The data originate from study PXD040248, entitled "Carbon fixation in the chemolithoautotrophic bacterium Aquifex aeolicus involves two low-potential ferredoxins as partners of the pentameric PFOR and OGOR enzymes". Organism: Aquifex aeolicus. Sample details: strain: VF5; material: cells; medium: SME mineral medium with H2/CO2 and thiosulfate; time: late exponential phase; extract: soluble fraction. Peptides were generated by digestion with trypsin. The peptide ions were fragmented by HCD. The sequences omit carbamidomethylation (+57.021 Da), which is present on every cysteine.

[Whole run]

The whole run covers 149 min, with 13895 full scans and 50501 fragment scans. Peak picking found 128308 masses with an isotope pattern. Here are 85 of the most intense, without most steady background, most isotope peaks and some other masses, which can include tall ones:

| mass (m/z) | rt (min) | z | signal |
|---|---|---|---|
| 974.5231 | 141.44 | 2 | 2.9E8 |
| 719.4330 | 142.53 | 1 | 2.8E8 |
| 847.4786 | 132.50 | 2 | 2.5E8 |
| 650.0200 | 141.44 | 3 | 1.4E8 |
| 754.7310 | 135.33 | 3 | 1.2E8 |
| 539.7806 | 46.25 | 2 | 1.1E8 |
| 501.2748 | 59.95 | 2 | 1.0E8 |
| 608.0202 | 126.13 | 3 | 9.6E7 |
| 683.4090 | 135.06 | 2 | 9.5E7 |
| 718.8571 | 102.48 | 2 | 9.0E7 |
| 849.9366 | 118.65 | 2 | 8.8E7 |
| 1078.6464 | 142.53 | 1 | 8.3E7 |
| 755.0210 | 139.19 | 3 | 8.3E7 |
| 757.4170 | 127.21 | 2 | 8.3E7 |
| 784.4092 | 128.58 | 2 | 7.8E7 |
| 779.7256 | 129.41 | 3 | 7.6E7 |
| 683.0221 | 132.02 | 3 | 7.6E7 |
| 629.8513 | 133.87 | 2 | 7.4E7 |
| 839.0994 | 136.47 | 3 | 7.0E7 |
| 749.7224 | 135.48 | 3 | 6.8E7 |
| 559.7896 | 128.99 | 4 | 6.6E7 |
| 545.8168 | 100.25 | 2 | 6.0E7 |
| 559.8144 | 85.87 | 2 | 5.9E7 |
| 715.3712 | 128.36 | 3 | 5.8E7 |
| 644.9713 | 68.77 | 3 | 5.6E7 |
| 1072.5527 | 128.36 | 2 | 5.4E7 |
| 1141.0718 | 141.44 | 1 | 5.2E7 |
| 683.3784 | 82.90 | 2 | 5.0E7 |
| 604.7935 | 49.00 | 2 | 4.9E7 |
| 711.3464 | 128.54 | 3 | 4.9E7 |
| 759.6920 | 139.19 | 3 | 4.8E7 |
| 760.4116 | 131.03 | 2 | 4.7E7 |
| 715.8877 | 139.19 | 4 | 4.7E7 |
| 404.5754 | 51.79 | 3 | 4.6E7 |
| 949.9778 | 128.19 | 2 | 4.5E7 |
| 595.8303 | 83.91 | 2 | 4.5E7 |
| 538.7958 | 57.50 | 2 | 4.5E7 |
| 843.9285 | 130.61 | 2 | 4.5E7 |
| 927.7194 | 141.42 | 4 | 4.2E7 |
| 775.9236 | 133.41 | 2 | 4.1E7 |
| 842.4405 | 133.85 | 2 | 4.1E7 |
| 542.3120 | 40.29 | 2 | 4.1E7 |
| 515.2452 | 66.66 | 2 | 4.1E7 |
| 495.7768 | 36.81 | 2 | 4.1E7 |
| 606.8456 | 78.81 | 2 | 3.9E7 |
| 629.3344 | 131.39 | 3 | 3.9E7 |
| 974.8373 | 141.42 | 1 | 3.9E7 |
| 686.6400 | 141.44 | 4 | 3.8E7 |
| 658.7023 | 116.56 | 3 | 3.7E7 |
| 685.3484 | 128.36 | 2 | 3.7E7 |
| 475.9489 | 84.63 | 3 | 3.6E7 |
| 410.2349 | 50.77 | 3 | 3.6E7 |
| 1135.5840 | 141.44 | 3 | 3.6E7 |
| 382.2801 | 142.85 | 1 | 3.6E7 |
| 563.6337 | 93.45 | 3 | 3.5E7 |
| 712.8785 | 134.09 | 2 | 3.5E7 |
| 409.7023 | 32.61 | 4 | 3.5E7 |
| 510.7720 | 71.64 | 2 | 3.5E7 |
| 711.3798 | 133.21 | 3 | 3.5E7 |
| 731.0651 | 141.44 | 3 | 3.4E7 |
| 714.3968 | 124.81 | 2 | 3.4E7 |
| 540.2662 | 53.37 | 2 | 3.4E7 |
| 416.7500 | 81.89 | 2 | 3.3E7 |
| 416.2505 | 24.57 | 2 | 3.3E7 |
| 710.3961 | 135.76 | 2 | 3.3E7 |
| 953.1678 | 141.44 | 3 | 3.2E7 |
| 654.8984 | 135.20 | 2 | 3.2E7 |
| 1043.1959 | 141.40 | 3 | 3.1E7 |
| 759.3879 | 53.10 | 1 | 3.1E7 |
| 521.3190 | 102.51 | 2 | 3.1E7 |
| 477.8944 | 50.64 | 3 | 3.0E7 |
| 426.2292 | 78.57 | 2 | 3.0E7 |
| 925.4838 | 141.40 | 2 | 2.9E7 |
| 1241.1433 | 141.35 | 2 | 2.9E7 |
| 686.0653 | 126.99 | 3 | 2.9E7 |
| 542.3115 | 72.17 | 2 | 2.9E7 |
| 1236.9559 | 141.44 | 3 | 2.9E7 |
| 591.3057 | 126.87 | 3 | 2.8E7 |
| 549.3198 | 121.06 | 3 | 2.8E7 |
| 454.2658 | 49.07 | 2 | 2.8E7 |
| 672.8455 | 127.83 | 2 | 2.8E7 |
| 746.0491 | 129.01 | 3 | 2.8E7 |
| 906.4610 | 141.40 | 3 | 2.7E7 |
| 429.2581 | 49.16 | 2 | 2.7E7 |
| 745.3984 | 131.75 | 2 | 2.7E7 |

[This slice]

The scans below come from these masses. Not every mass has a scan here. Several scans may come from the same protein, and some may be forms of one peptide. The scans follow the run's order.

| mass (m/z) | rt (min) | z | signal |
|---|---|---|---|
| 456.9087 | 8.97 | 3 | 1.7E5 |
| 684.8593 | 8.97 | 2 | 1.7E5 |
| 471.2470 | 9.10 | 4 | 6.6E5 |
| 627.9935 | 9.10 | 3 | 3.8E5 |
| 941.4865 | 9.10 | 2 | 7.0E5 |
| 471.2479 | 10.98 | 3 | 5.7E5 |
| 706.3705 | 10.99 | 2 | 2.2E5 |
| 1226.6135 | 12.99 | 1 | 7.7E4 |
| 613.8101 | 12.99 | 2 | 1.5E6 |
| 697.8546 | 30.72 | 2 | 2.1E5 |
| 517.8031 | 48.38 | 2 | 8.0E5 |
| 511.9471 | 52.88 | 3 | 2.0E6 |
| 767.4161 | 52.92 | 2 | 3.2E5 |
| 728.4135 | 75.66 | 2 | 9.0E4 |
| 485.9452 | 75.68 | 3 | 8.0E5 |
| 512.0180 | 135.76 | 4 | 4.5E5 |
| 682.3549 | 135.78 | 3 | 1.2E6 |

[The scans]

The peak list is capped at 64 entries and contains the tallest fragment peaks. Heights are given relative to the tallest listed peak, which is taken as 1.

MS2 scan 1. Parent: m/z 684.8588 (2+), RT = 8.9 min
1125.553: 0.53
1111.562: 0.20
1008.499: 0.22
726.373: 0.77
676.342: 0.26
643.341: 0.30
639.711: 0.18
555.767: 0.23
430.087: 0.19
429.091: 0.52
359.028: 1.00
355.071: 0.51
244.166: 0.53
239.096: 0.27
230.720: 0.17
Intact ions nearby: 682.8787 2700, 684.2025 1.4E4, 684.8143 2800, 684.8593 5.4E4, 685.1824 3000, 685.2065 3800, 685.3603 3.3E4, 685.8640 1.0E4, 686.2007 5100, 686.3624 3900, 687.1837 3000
Ions assigned:
ion	m/z
y6	726.373
y2	244.166
b9	1125.553
b5	643.341
prec-NH3++	676.342
Sequence: KEEQKPQEQPK
Probability: 0.90

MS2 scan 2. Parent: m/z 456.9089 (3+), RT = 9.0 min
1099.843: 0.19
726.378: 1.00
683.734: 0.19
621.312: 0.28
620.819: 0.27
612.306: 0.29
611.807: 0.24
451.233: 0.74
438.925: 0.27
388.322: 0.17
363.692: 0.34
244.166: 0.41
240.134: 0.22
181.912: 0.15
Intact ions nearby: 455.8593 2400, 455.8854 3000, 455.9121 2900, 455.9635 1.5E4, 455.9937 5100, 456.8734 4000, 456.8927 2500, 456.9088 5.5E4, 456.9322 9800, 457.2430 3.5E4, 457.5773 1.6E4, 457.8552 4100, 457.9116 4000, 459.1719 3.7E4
Ions assigned:
ion	m/z
y6	726.378
prec-NH3+++	451.233
y2	244.166
y6++	363.692
b10++ iso1	612.306
b10++	611.807
b2-H2O	240.134
Sequence: KEEQKPQEQPK
Probability: 0.90

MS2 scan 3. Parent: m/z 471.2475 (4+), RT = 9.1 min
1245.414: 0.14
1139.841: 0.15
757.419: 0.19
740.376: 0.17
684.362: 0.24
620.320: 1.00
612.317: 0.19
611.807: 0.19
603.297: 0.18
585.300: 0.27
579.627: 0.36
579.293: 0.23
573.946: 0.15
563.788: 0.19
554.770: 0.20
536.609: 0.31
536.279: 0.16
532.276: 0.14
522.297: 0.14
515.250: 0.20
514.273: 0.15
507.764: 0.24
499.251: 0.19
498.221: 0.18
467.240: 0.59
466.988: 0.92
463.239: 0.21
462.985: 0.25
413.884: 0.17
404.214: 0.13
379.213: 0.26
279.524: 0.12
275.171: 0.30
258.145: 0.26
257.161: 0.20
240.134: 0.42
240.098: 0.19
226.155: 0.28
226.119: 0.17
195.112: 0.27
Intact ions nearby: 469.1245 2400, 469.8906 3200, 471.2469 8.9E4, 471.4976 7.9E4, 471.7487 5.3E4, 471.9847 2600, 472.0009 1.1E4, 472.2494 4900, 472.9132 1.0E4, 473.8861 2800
Relative to scan 2, the neutral mass is about 513.26 Da heavier. The peaks in common include scan 2's b10++. Shifted by that mass, divided by the ion's charge: that scan's y2 to 757.419 (y6 here), y6++ to 620.320 (y10++ here).
Ions assigned:
ion	m/z
y10++	620.320
prec-NH3++++	466.988
prec-NH3++++ iso1	467.240
b2-H2O	240.134
b14+++ iso1	579.627
b13+++	536.609
y2	275.171
KP internal	226.155
y14+++	585.300
b2	258.145
y6++	379.213
y11++	684.362
y8++	507.764
b14+++	579.293
b4	515.250
b9-NH3++	554.770
y2-H2O	257.161
y6	757.419
b10++	611.807
b8++	499.251
b4-NH3	498.221
b10-NH3++	603.297
y10+++	413.884
PQ internal	226.119
y4	532.276
y3	404.214
Sequence: KEEQKPQEQPKQEQK
Probability: 0.99

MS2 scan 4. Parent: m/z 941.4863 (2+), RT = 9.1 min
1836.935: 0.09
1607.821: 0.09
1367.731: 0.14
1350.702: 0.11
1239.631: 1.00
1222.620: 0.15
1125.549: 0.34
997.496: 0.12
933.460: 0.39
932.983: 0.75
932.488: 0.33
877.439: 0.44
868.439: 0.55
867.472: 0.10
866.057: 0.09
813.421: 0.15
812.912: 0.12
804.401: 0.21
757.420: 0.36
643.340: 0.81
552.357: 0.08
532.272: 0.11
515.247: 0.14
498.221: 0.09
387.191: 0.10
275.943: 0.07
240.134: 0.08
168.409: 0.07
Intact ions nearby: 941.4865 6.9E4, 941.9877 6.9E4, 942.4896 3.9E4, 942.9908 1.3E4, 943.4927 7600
The same neutral mass as scan 3, in a different charge state and at about the same time. Recurring here: that scan's b4, y4 and y6.
Ions assigned:
ion	m/z
y10	1239.631
b5	643.340
prec-NH3++	932.983
b7	868.439
y14++	877.439
y6	757.420
b9	1125.549
prec-H2O++	932.488
b13++	804.401
y13++ iso1	813.421
b10	1222.620
y11	1367.731
b4	515.247
y13++	812.912
b8	997.496
b11	1350.702
y4	532.272
y7-H2O	867.472
b3	387.191
b13	1607.821
b4-NH3	498.221
b2-H2O	240.134
Sequence: KEEQKPQEQPKQEQK
Probability: 0.99

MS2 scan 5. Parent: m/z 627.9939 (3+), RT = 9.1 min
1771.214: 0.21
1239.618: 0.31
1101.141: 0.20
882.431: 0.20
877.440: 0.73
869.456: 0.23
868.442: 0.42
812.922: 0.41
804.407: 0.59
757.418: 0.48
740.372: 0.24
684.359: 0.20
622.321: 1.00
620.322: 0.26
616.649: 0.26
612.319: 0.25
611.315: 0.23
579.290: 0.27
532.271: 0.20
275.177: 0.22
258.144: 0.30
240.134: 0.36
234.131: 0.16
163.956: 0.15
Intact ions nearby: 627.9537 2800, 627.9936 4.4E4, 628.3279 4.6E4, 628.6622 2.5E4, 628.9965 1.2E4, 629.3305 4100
Same neutral mass as scan 3, in a different charge state and at about the same time. The peaks in common include scan 3's b2, y4, y6, y10++ and y11++.
Ions assigned:
ion	m/z
prec-NH3+++	622.321
y14++	877.440
b13++	804.407
y6	757.418
b7	868.442
y13++	812.922
b2-H2O	240.134
y10	1239.618
b2	258.144
y10++	620.322
y10-H2O++	611.315
y4	532.271
y11++	684.359
Sequence: KEEQKPQEQPKQEQK
Probability: 0.99

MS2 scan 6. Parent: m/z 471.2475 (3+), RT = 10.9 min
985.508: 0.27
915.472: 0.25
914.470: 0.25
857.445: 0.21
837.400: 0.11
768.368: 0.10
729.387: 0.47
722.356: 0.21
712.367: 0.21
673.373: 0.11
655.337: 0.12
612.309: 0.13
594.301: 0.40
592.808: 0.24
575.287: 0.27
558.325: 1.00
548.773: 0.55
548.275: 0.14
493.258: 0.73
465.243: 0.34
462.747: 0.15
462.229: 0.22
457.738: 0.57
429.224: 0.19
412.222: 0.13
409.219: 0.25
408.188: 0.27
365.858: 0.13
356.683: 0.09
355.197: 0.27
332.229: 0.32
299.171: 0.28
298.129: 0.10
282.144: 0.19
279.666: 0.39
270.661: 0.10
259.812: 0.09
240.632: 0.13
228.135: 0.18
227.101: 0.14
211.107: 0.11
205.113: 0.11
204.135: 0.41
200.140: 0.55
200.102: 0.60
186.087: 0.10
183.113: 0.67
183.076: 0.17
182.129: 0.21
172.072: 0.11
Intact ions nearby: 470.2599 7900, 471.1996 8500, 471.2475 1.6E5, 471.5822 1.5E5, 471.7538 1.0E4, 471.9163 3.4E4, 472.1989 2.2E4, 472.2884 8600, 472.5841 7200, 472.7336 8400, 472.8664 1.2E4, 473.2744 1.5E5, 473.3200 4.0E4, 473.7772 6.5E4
Ions assigned:
ion	m/z
y5	558.325
y11++	493.258
AQ internal	200.102
y10++	457.738
a2	200.140
y12-NH3++	548.773
y7	729.387
y2	204.135
b7-H2O	594.301
y5++	279.666
prec-H2O+++	465.243
y3	332.229
b3	299.171
PEK internal	355.197
y11	985.508
y10 iso1	915.472
b4-H2O	409.219
y10	914.470
y13++	592.808
y7-NH3	712.367
y9	857.445
b9-H2O	722.356
b3-NH3	282.144
y9++	429.224
b2	228.135
PE internal	227.101
y12-H2O++	548.275
b7	612.309
PEKG internal	412.222
y6-NH3	655.337
b2-NH3	211.107
GN internal	172.072
y5-H2O++	270.661
AGG internal	186.087
y7-NH3++	356.683
Sequence: QVAQAGGAGNPEKGK
Probability: 0.99

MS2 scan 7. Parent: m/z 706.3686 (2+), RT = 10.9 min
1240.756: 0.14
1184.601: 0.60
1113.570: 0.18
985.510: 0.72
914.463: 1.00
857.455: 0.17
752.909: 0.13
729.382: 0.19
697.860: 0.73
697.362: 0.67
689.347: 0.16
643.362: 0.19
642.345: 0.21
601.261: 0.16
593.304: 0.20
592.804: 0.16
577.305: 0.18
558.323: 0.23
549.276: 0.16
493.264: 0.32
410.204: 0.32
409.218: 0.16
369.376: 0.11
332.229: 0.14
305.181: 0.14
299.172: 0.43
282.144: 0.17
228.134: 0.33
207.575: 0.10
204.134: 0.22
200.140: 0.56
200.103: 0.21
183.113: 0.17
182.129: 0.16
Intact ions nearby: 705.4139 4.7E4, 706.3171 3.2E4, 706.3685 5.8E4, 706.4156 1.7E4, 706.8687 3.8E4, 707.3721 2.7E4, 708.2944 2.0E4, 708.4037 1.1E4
Same neutral mass as scan 6, at another charge and at about the same time. Shared peaks include scan 6's y3, y5, y7, y9, y10, y11, y11++ and y13++.
Ions assigned:
ion	m/z
y10	914.463
prec-NH3++	697.860
y11	985.510
prec-H2O++	697.362
y13	1184.601
a2	200.140
b3	299.172
b2	228.134
y11++	493.264
b4-NH3	410.204
y5	558.323
y2	204.134
AQ internal	200.103
y14++	642.345
y13++ iso1	593.304
y7	729.382
y12	1113.570
b3-NH3	282.144
y9	857.455
b4-H2O	409.218
y13++	592.804
y3	332.229
Sequence: QVAQAGGAGNPEKGK
Probability: 0.99

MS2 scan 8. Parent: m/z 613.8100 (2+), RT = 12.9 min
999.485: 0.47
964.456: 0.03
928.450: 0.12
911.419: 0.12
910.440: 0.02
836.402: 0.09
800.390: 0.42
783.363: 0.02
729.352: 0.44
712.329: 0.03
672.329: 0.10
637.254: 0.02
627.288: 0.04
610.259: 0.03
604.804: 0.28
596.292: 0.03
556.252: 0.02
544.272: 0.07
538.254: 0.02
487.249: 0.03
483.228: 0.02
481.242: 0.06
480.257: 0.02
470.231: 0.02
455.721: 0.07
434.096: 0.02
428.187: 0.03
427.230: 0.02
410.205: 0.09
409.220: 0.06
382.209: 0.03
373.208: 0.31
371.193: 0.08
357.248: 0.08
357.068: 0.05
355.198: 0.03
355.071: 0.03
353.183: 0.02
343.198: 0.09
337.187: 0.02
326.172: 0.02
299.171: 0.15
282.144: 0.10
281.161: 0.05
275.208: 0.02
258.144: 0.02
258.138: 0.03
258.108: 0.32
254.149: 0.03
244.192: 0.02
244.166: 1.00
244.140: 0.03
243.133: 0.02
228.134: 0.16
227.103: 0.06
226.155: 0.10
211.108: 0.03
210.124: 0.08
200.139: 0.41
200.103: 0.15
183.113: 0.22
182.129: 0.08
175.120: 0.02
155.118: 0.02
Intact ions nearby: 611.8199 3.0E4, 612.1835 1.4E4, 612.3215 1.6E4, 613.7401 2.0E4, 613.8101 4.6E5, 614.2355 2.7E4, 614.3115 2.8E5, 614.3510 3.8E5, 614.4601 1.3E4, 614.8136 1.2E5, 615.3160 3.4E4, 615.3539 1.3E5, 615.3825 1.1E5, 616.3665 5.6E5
Relative to scan 6, the neutral mass is about 185.12 Da lighter. Recurring here: scan 6's b2 and b3. Shifted by that mass: that scan's y5 to 373.208 (y3 here), y7 to 544.272 (y5 here), y9 to 672.329 (y7 here), y10 to 729.352 (y8 here), y11 to 800.390 (y9 here).
Ions assigned:
ion	m/z
y11	999.485
y8	729.352
y9	800.390
a2	200.139
y3	373.208
prec-H2O++	604.804
b2	228.134
b3	299.171
AQ internal	200.103
y10	928.450
y10-NH3	911.419
y7	672.329
b3-NH3	282.144
b10-H2O	836.402
b4-NH3	410.205
b2-H2O	210.124
y5	544.272
y10-H2O++	455.721
PE internal	227.103
b5-NH3	481.242
b4-H2O	409.220
b3-H2O	281.161
b2-NH3	211.108
y8-NH3	712.329
y4	487.249
y3-H2O	355.198
b5-H2O	480.257
y9-NH3	783.363
y10-H2O	910.440
b4	427.230
y2-H2O	258.144
Sequence: QVAQAGGAGNPEK
Probability: 0.99

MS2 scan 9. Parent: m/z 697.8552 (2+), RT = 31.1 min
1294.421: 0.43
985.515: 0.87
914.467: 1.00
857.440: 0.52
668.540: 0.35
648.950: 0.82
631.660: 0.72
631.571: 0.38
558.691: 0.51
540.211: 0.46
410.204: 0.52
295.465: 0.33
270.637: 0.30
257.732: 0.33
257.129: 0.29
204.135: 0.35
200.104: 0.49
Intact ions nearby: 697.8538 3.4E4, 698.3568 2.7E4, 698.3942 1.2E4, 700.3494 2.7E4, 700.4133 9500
Relative to scan 6, the neutral mass is about 17.02 Da lighter. Recurring here: that scan's y2, y9, y10 and y11.
Ions assigned:
ion	m/z
y10	914.467
y11	985.515
y9	857.440
b4	410.204
y2	204.135
Sequence: [Gln->pyro-Glu]-QVAQAGGAGNPEKGK
Probability: 0.90

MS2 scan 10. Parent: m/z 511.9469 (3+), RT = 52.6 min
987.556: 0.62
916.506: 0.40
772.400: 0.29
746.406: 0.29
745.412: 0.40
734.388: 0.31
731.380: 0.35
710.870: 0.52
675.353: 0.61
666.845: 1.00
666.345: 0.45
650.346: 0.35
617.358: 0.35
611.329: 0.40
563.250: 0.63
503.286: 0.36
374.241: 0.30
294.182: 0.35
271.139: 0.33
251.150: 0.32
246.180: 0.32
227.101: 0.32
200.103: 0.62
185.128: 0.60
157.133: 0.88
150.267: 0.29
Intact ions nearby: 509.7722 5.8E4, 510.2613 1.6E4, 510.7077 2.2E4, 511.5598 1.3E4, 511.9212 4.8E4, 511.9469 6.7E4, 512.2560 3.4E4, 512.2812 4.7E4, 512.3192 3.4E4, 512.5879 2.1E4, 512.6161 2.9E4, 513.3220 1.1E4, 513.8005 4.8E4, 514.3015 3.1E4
Ions assigned:
ion	m/z
y12-NH3++	666.845
a2	157.133
AQ internal	200.103
y9	987.556
b7	675.353
b2	185.128
y13++	710.870
y12-H2O++	666.345
y11++	611.329
y8	916.506
y6	731.380
AQA internal	271.139
y2	246.180
Sequence: IAQAYAGKEDQLVK
Probability: 0.99

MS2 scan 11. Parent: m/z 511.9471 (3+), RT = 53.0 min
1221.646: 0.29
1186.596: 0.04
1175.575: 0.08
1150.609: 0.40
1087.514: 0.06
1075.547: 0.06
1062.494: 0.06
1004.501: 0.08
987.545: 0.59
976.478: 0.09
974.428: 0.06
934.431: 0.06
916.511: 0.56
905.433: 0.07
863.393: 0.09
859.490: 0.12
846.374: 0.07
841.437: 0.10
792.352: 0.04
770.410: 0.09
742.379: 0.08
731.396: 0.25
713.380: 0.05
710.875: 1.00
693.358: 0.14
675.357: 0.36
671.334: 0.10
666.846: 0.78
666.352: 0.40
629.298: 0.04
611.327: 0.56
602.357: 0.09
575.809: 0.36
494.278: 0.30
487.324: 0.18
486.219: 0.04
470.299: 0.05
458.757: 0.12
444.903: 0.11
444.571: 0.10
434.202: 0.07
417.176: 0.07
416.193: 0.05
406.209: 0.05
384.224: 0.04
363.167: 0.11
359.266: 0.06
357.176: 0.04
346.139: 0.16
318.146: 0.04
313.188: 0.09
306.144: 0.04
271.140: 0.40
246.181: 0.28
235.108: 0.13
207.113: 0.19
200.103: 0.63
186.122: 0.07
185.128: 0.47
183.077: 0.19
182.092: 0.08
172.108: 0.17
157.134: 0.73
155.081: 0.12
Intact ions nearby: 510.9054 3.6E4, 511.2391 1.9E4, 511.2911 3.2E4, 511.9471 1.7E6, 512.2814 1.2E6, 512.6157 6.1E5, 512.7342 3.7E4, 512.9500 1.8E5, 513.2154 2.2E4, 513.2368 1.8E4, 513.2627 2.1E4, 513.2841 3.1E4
The same precursor as scan 10 and at about the same time. Shared peaks include that scan's b2, y2, y6, y8, y9, y11++ and y13++.
Ions assigned:
ion	m/z
y13++	710.875
y12-NH3++	666.846
a2	157.134
AQ internal	200.103
y9	987.545
y8	916.511
y11++	611.327
b2	185.128
y12-H2O++	666.352
y10	1150.609
AQA internal	271.140
y10++	575.809
y9++	494.278
y11	1221.646
y2	246.181
y6	731.396
AY-CO internal	207.113
y4	487.324
AQ-CO internal	172.108
AY internal	235.108
y8++	458.757
y7	859.490
QAY internal	363.167
b3	313.188
y5	602.357
b11	1175.575
AQAY internal	434.202
GK internal	186.122
y3	359.266
y4-NH3	470.299
y6-H2O	713.380
b4	384.224
AYA internal	306.144
EDQL internal	486.219
DQL internal	357.176
Sequence: IAQAYAGKEDQLVK
Probability: 0.99

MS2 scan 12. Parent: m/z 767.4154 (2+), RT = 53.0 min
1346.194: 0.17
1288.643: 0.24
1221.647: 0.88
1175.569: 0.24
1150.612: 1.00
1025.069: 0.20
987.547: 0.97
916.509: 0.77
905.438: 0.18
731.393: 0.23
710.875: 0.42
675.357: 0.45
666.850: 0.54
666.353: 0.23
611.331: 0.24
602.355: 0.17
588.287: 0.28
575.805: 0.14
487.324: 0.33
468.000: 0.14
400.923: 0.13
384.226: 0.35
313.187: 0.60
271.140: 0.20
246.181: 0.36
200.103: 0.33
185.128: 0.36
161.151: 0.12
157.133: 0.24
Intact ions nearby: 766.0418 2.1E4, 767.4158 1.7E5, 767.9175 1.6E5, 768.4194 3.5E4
Same neutral mass as scan 10, at another charge and at about the same time. The peaks in common include scan 10's b2, y2, y6, y8, y9, y11++ and y13++.
Ions assigned:
ion	m/z
y10	1150.612
y9	987.547
y11	1221.647
y8	916.509
b3	313.187
y12-NH3++	666.850
y13++	710.875
b2	185.128
y2	246.181
b4	384.226
AQ internal	200.103
y4	487.324
b11++	588.287
a2	157.133
y11++	611.331
b11	1175.569
b12	1288.643
y12-H2O++	666.353
y6	731.393
AQA internal	271.140
y5	602.355
y10++	575.805
Sequence: IAQAYAGKEDQLVK
Probability: 0.99

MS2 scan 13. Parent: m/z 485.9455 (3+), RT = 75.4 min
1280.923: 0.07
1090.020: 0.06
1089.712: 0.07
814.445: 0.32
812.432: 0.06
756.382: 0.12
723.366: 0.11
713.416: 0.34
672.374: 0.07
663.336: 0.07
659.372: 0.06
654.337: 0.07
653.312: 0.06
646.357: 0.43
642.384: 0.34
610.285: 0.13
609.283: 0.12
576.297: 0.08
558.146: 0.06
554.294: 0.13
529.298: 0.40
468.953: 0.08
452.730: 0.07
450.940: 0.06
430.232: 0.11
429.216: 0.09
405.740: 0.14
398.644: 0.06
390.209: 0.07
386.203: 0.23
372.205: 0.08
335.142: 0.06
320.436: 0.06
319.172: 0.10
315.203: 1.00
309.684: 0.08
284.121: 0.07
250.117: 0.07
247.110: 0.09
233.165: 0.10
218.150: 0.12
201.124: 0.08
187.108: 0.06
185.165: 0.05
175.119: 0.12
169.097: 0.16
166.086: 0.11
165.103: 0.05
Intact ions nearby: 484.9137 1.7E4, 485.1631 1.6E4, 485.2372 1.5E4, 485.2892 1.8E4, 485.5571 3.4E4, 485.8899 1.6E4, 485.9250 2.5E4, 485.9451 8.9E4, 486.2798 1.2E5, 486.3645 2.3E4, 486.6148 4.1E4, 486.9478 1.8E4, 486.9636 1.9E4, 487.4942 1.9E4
Ions assigned:
ion	m/z
y3	315.203
b6	646.357
y5	529.298
y6	642.384
y7	713.416
b8	814.445
KGEA internal	386.203
AP internal	169.097
y8++	405.740
y2	218.150
y4	430.232
a2	233.165
y2-NH3	201.124
b7++	372.205
Sequence: FLKGEAPAIVDPAK
Probability: 0.99

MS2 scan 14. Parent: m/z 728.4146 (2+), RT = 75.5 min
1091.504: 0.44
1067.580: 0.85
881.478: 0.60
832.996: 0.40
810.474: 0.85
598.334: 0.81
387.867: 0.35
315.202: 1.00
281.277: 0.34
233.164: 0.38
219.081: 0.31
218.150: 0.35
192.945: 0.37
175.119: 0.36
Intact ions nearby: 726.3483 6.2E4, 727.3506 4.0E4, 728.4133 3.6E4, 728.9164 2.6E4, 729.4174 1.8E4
Ions assigned:
ion	m/z
y3	315.202
y8	810.474
y11	1067.580
y12++	598.334
a2	233.164
y2	218.150
Sequence: FLKGEAPAIVDPAK
Probability: 0.90

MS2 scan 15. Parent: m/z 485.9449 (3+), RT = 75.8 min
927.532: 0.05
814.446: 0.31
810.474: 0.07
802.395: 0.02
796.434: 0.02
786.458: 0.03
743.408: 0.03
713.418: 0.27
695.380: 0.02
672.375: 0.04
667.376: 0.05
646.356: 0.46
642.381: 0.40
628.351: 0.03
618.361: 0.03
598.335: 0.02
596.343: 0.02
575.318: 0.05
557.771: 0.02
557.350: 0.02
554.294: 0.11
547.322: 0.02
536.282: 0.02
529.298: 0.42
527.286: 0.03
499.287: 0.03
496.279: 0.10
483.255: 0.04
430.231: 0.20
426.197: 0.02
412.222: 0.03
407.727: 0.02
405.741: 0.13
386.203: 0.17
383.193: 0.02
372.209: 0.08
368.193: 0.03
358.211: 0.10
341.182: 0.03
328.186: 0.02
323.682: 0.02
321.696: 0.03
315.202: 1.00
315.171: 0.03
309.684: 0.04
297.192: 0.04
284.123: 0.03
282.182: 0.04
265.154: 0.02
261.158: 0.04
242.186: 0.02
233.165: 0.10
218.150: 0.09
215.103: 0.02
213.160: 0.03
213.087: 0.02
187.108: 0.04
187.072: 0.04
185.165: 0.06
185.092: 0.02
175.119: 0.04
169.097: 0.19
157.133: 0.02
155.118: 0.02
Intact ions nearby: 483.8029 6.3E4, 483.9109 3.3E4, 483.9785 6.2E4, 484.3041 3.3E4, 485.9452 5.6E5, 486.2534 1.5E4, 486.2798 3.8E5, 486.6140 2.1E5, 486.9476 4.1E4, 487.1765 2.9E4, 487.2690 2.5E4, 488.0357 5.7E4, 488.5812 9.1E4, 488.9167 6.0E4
Same neutral mass as scan 14, at another charge and at about the same time. Shared peaks include scan 14's y2, y3, y8 and y12++.
Ions assigned:
ion	m/z
y3	315.202
b6	646.356
y5	529.298
y6	642.381
b8	814.446
y7	713.418
y4	430.231
AP internal	169.097
KGEA internal	386.203
y8++	405.741
PAIVD internal	496.279
a2	233.165
y2	218.150
b7++	372.209
y8	810.474
IV-CO internal	185.165
b5	575.318
b9	927.532
y3-H2O	297.192
VD-CO internal	187.108
PAI internal	282.182
b2	261.158
GE internal	187.072
DPA internal	284.123
b6-H2O	628.351
b7	743.408
y6++	321.696
b6-NH3++	315.171
a6	618.361
IV internal	213.160
y4-H2O	412.222
y12++	598.335
LK internal	242.186
a5	547.322
y5++	265.154
b8-H2O	796.434
b6++	323.682
IVD internal	328.186
VD internal	215.103
VDPA internal	383.193
b8++	407.727
DP internal	213.087
DP-CO internal	185.092
Sequence: FLKGEAPAIVDPAK
Probability: 0.99

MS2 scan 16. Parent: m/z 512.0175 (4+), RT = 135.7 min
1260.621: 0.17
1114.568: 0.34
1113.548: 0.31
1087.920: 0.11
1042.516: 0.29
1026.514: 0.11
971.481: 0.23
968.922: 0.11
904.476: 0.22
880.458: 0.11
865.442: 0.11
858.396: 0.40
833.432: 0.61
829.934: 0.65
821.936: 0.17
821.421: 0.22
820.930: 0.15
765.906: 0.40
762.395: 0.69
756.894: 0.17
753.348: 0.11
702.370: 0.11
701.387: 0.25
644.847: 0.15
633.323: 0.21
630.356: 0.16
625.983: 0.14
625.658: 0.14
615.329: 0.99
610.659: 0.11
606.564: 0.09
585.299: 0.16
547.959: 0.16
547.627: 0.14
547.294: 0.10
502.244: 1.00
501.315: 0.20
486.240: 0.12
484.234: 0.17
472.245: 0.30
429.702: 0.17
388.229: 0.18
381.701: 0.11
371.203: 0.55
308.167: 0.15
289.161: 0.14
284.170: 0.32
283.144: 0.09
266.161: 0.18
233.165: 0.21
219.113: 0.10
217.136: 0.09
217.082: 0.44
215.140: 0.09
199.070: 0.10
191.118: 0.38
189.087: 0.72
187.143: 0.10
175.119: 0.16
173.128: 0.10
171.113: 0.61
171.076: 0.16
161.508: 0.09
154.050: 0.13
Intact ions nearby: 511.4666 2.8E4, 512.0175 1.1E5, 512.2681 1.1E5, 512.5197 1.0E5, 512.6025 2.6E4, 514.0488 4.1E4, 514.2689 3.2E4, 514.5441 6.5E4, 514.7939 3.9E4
Ions assigned:
ion	m/z
y4	502.244
y5	615.329
SE-CO internal	189.087
y6	762.395
y14++	829.934
b2	171.113
y7	833.432
y3	371.203
SE internal	217.082
y13++	765.906
AF-CO internal	191.118
y10-H2O	1114.568
y2	284.170
y12++	701.387
y14-NH3++	821.421
y8	904.476
b12-H2O++	633.323
y2-H2O	266.161
y13-H2O++	756.894
y4-H2O	484.234
y14-H2O++	820.930
y11++	644.847
y5++	308.167
y16+++	625.658
y6++	381.701
AF internal	219.113
SE-H2O internal	199.070
Sequence: GLSEQELRDLAAFIMSHK
Probability: 0.99

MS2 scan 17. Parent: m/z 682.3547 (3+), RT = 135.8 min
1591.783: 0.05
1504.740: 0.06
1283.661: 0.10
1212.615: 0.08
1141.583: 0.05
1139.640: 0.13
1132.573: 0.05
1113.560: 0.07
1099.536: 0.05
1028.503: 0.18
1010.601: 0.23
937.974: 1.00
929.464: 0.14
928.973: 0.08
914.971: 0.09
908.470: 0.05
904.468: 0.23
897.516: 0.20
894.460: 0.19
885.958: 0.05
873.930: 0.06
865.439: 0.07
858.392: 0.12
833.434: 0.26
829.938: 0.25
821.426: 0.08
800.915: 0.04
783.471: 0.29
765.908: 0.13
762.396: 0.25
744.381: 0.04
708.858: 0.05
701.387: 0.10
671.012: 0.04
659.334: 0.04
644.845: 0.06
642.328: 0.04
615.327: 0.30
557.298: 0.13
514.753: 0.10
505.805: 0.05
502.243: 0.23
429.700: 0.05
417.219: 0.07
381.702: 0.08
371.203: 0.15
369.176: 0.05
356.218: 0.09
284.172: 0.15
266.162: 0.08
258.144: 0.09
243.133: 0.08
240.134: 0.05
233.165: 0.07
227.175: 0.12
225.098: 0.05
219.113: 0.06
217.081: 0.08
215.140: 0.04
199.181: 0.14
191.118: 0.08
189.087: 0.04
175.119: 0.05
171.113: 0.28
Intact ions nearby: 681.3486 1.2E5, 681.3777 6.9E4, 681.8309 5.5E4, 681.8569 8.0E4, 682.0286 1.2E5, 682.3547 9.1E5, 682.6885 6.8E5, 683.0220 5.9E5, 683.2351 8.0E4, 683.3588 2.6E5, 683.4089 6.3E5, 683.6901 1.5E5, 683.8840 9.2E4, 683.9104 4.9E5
The same neutral mass as scan 16, in a different charge state and at about the same time. Shared peaks include that scan's y6, y6++, y7, y8, y11++, y12++, y13++ and y14++.
Ions assigned:
ion	m/z
y16++	937.974
y5	615.327
b2	171.113
y7	833.434
y6	762.396
y14++	829.938
y4	502.243
y8	904.468
y15++	894.460
b9	1028.503
y3	371.203
y2	284.172
y16-NH3++	929.464
y13++	765.908
b9++	514.753
b12	1283.661
y12++	701.387
b3	258.144
b11	1212.615
y14-NH3++	821.426
AF-CO internal	191.118
y16-H2O++	928.973
y2-H2O	266.162
SE internal	217.081
y6++	381.702
EL internal	243.133
y7++	417.219
y11++	644.845
AF internal	219.113
SH internal	225.098
b10	1141.583
b3-H2O	240.134
b4-H2O	369.176
y10	1132.573
EL-CO internal	215.140
y6-H2O	744.381
SE-CO internal	189.087
b12++	642.328
Sequence: GLSEQELRDLAAFIMSHK
Probability: 0.99

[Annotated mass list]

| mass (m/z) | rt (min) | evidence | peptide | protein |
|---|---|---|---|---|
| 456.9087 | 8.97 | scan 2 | KEEQKPQEQPK | cycB1 |
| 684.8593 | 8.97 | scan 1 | KEEQKPQEQPK | cycB1 |
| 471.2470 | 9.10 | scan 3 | KEEQKPQEQPKQEQK | cycB1 |
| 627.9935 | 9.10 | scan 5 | KEEQKPQEQPKQEQK | cycB1 |
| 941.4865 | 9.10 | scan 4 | KEEQKPQEQPKQEQK | cycB1 |
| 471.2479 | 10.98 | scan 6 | QVAQAGGAGNPEKGK | cycB1 |
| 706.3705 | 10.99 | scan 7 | QVAQAGGAGNPEKGK | cycB1 |
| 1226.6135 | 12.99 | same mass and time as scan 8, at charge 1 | QVAQAGGAGNPEK | cycB1 |
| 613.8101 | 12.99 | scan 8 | QVAQAGGAGNPEK | cycB1 |
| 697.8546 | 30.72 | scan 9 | [Gln->pyro-Glu]-QVAQAGGAGNPEKGK | cycB1 |
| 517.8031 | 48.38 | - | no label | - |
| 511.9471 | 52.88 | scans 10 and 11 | IAQAYAGKEDQLVK | cycB1 |
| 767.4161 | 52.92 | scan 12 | IAQAYAGKEDQLVK | cycB1 |
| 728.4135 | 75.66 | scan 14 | FLKGEAPAIVDPAK | cycB1 |
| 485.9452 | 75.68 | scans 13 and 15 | FLKGEAPAIVDPAK | cycB1 |
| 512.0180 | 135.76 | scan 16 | GLSEQELRDLAAFIMSHK | cycB1 |
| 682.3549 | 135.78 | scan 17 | GLSEQELRDLAAFIMSHK | cycB1 |

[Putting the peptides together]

- Scans 1, 2, 3, 4, 5, 6, 7, 8, 9, 10, 11, 12, 13, 14, 15, 16 and 17: 7 peptides of Cytochrome c552 (cycB1, O66981). These scans cover residues 45-59, 69-83, 109-136 and 149-166 of its 166 residues.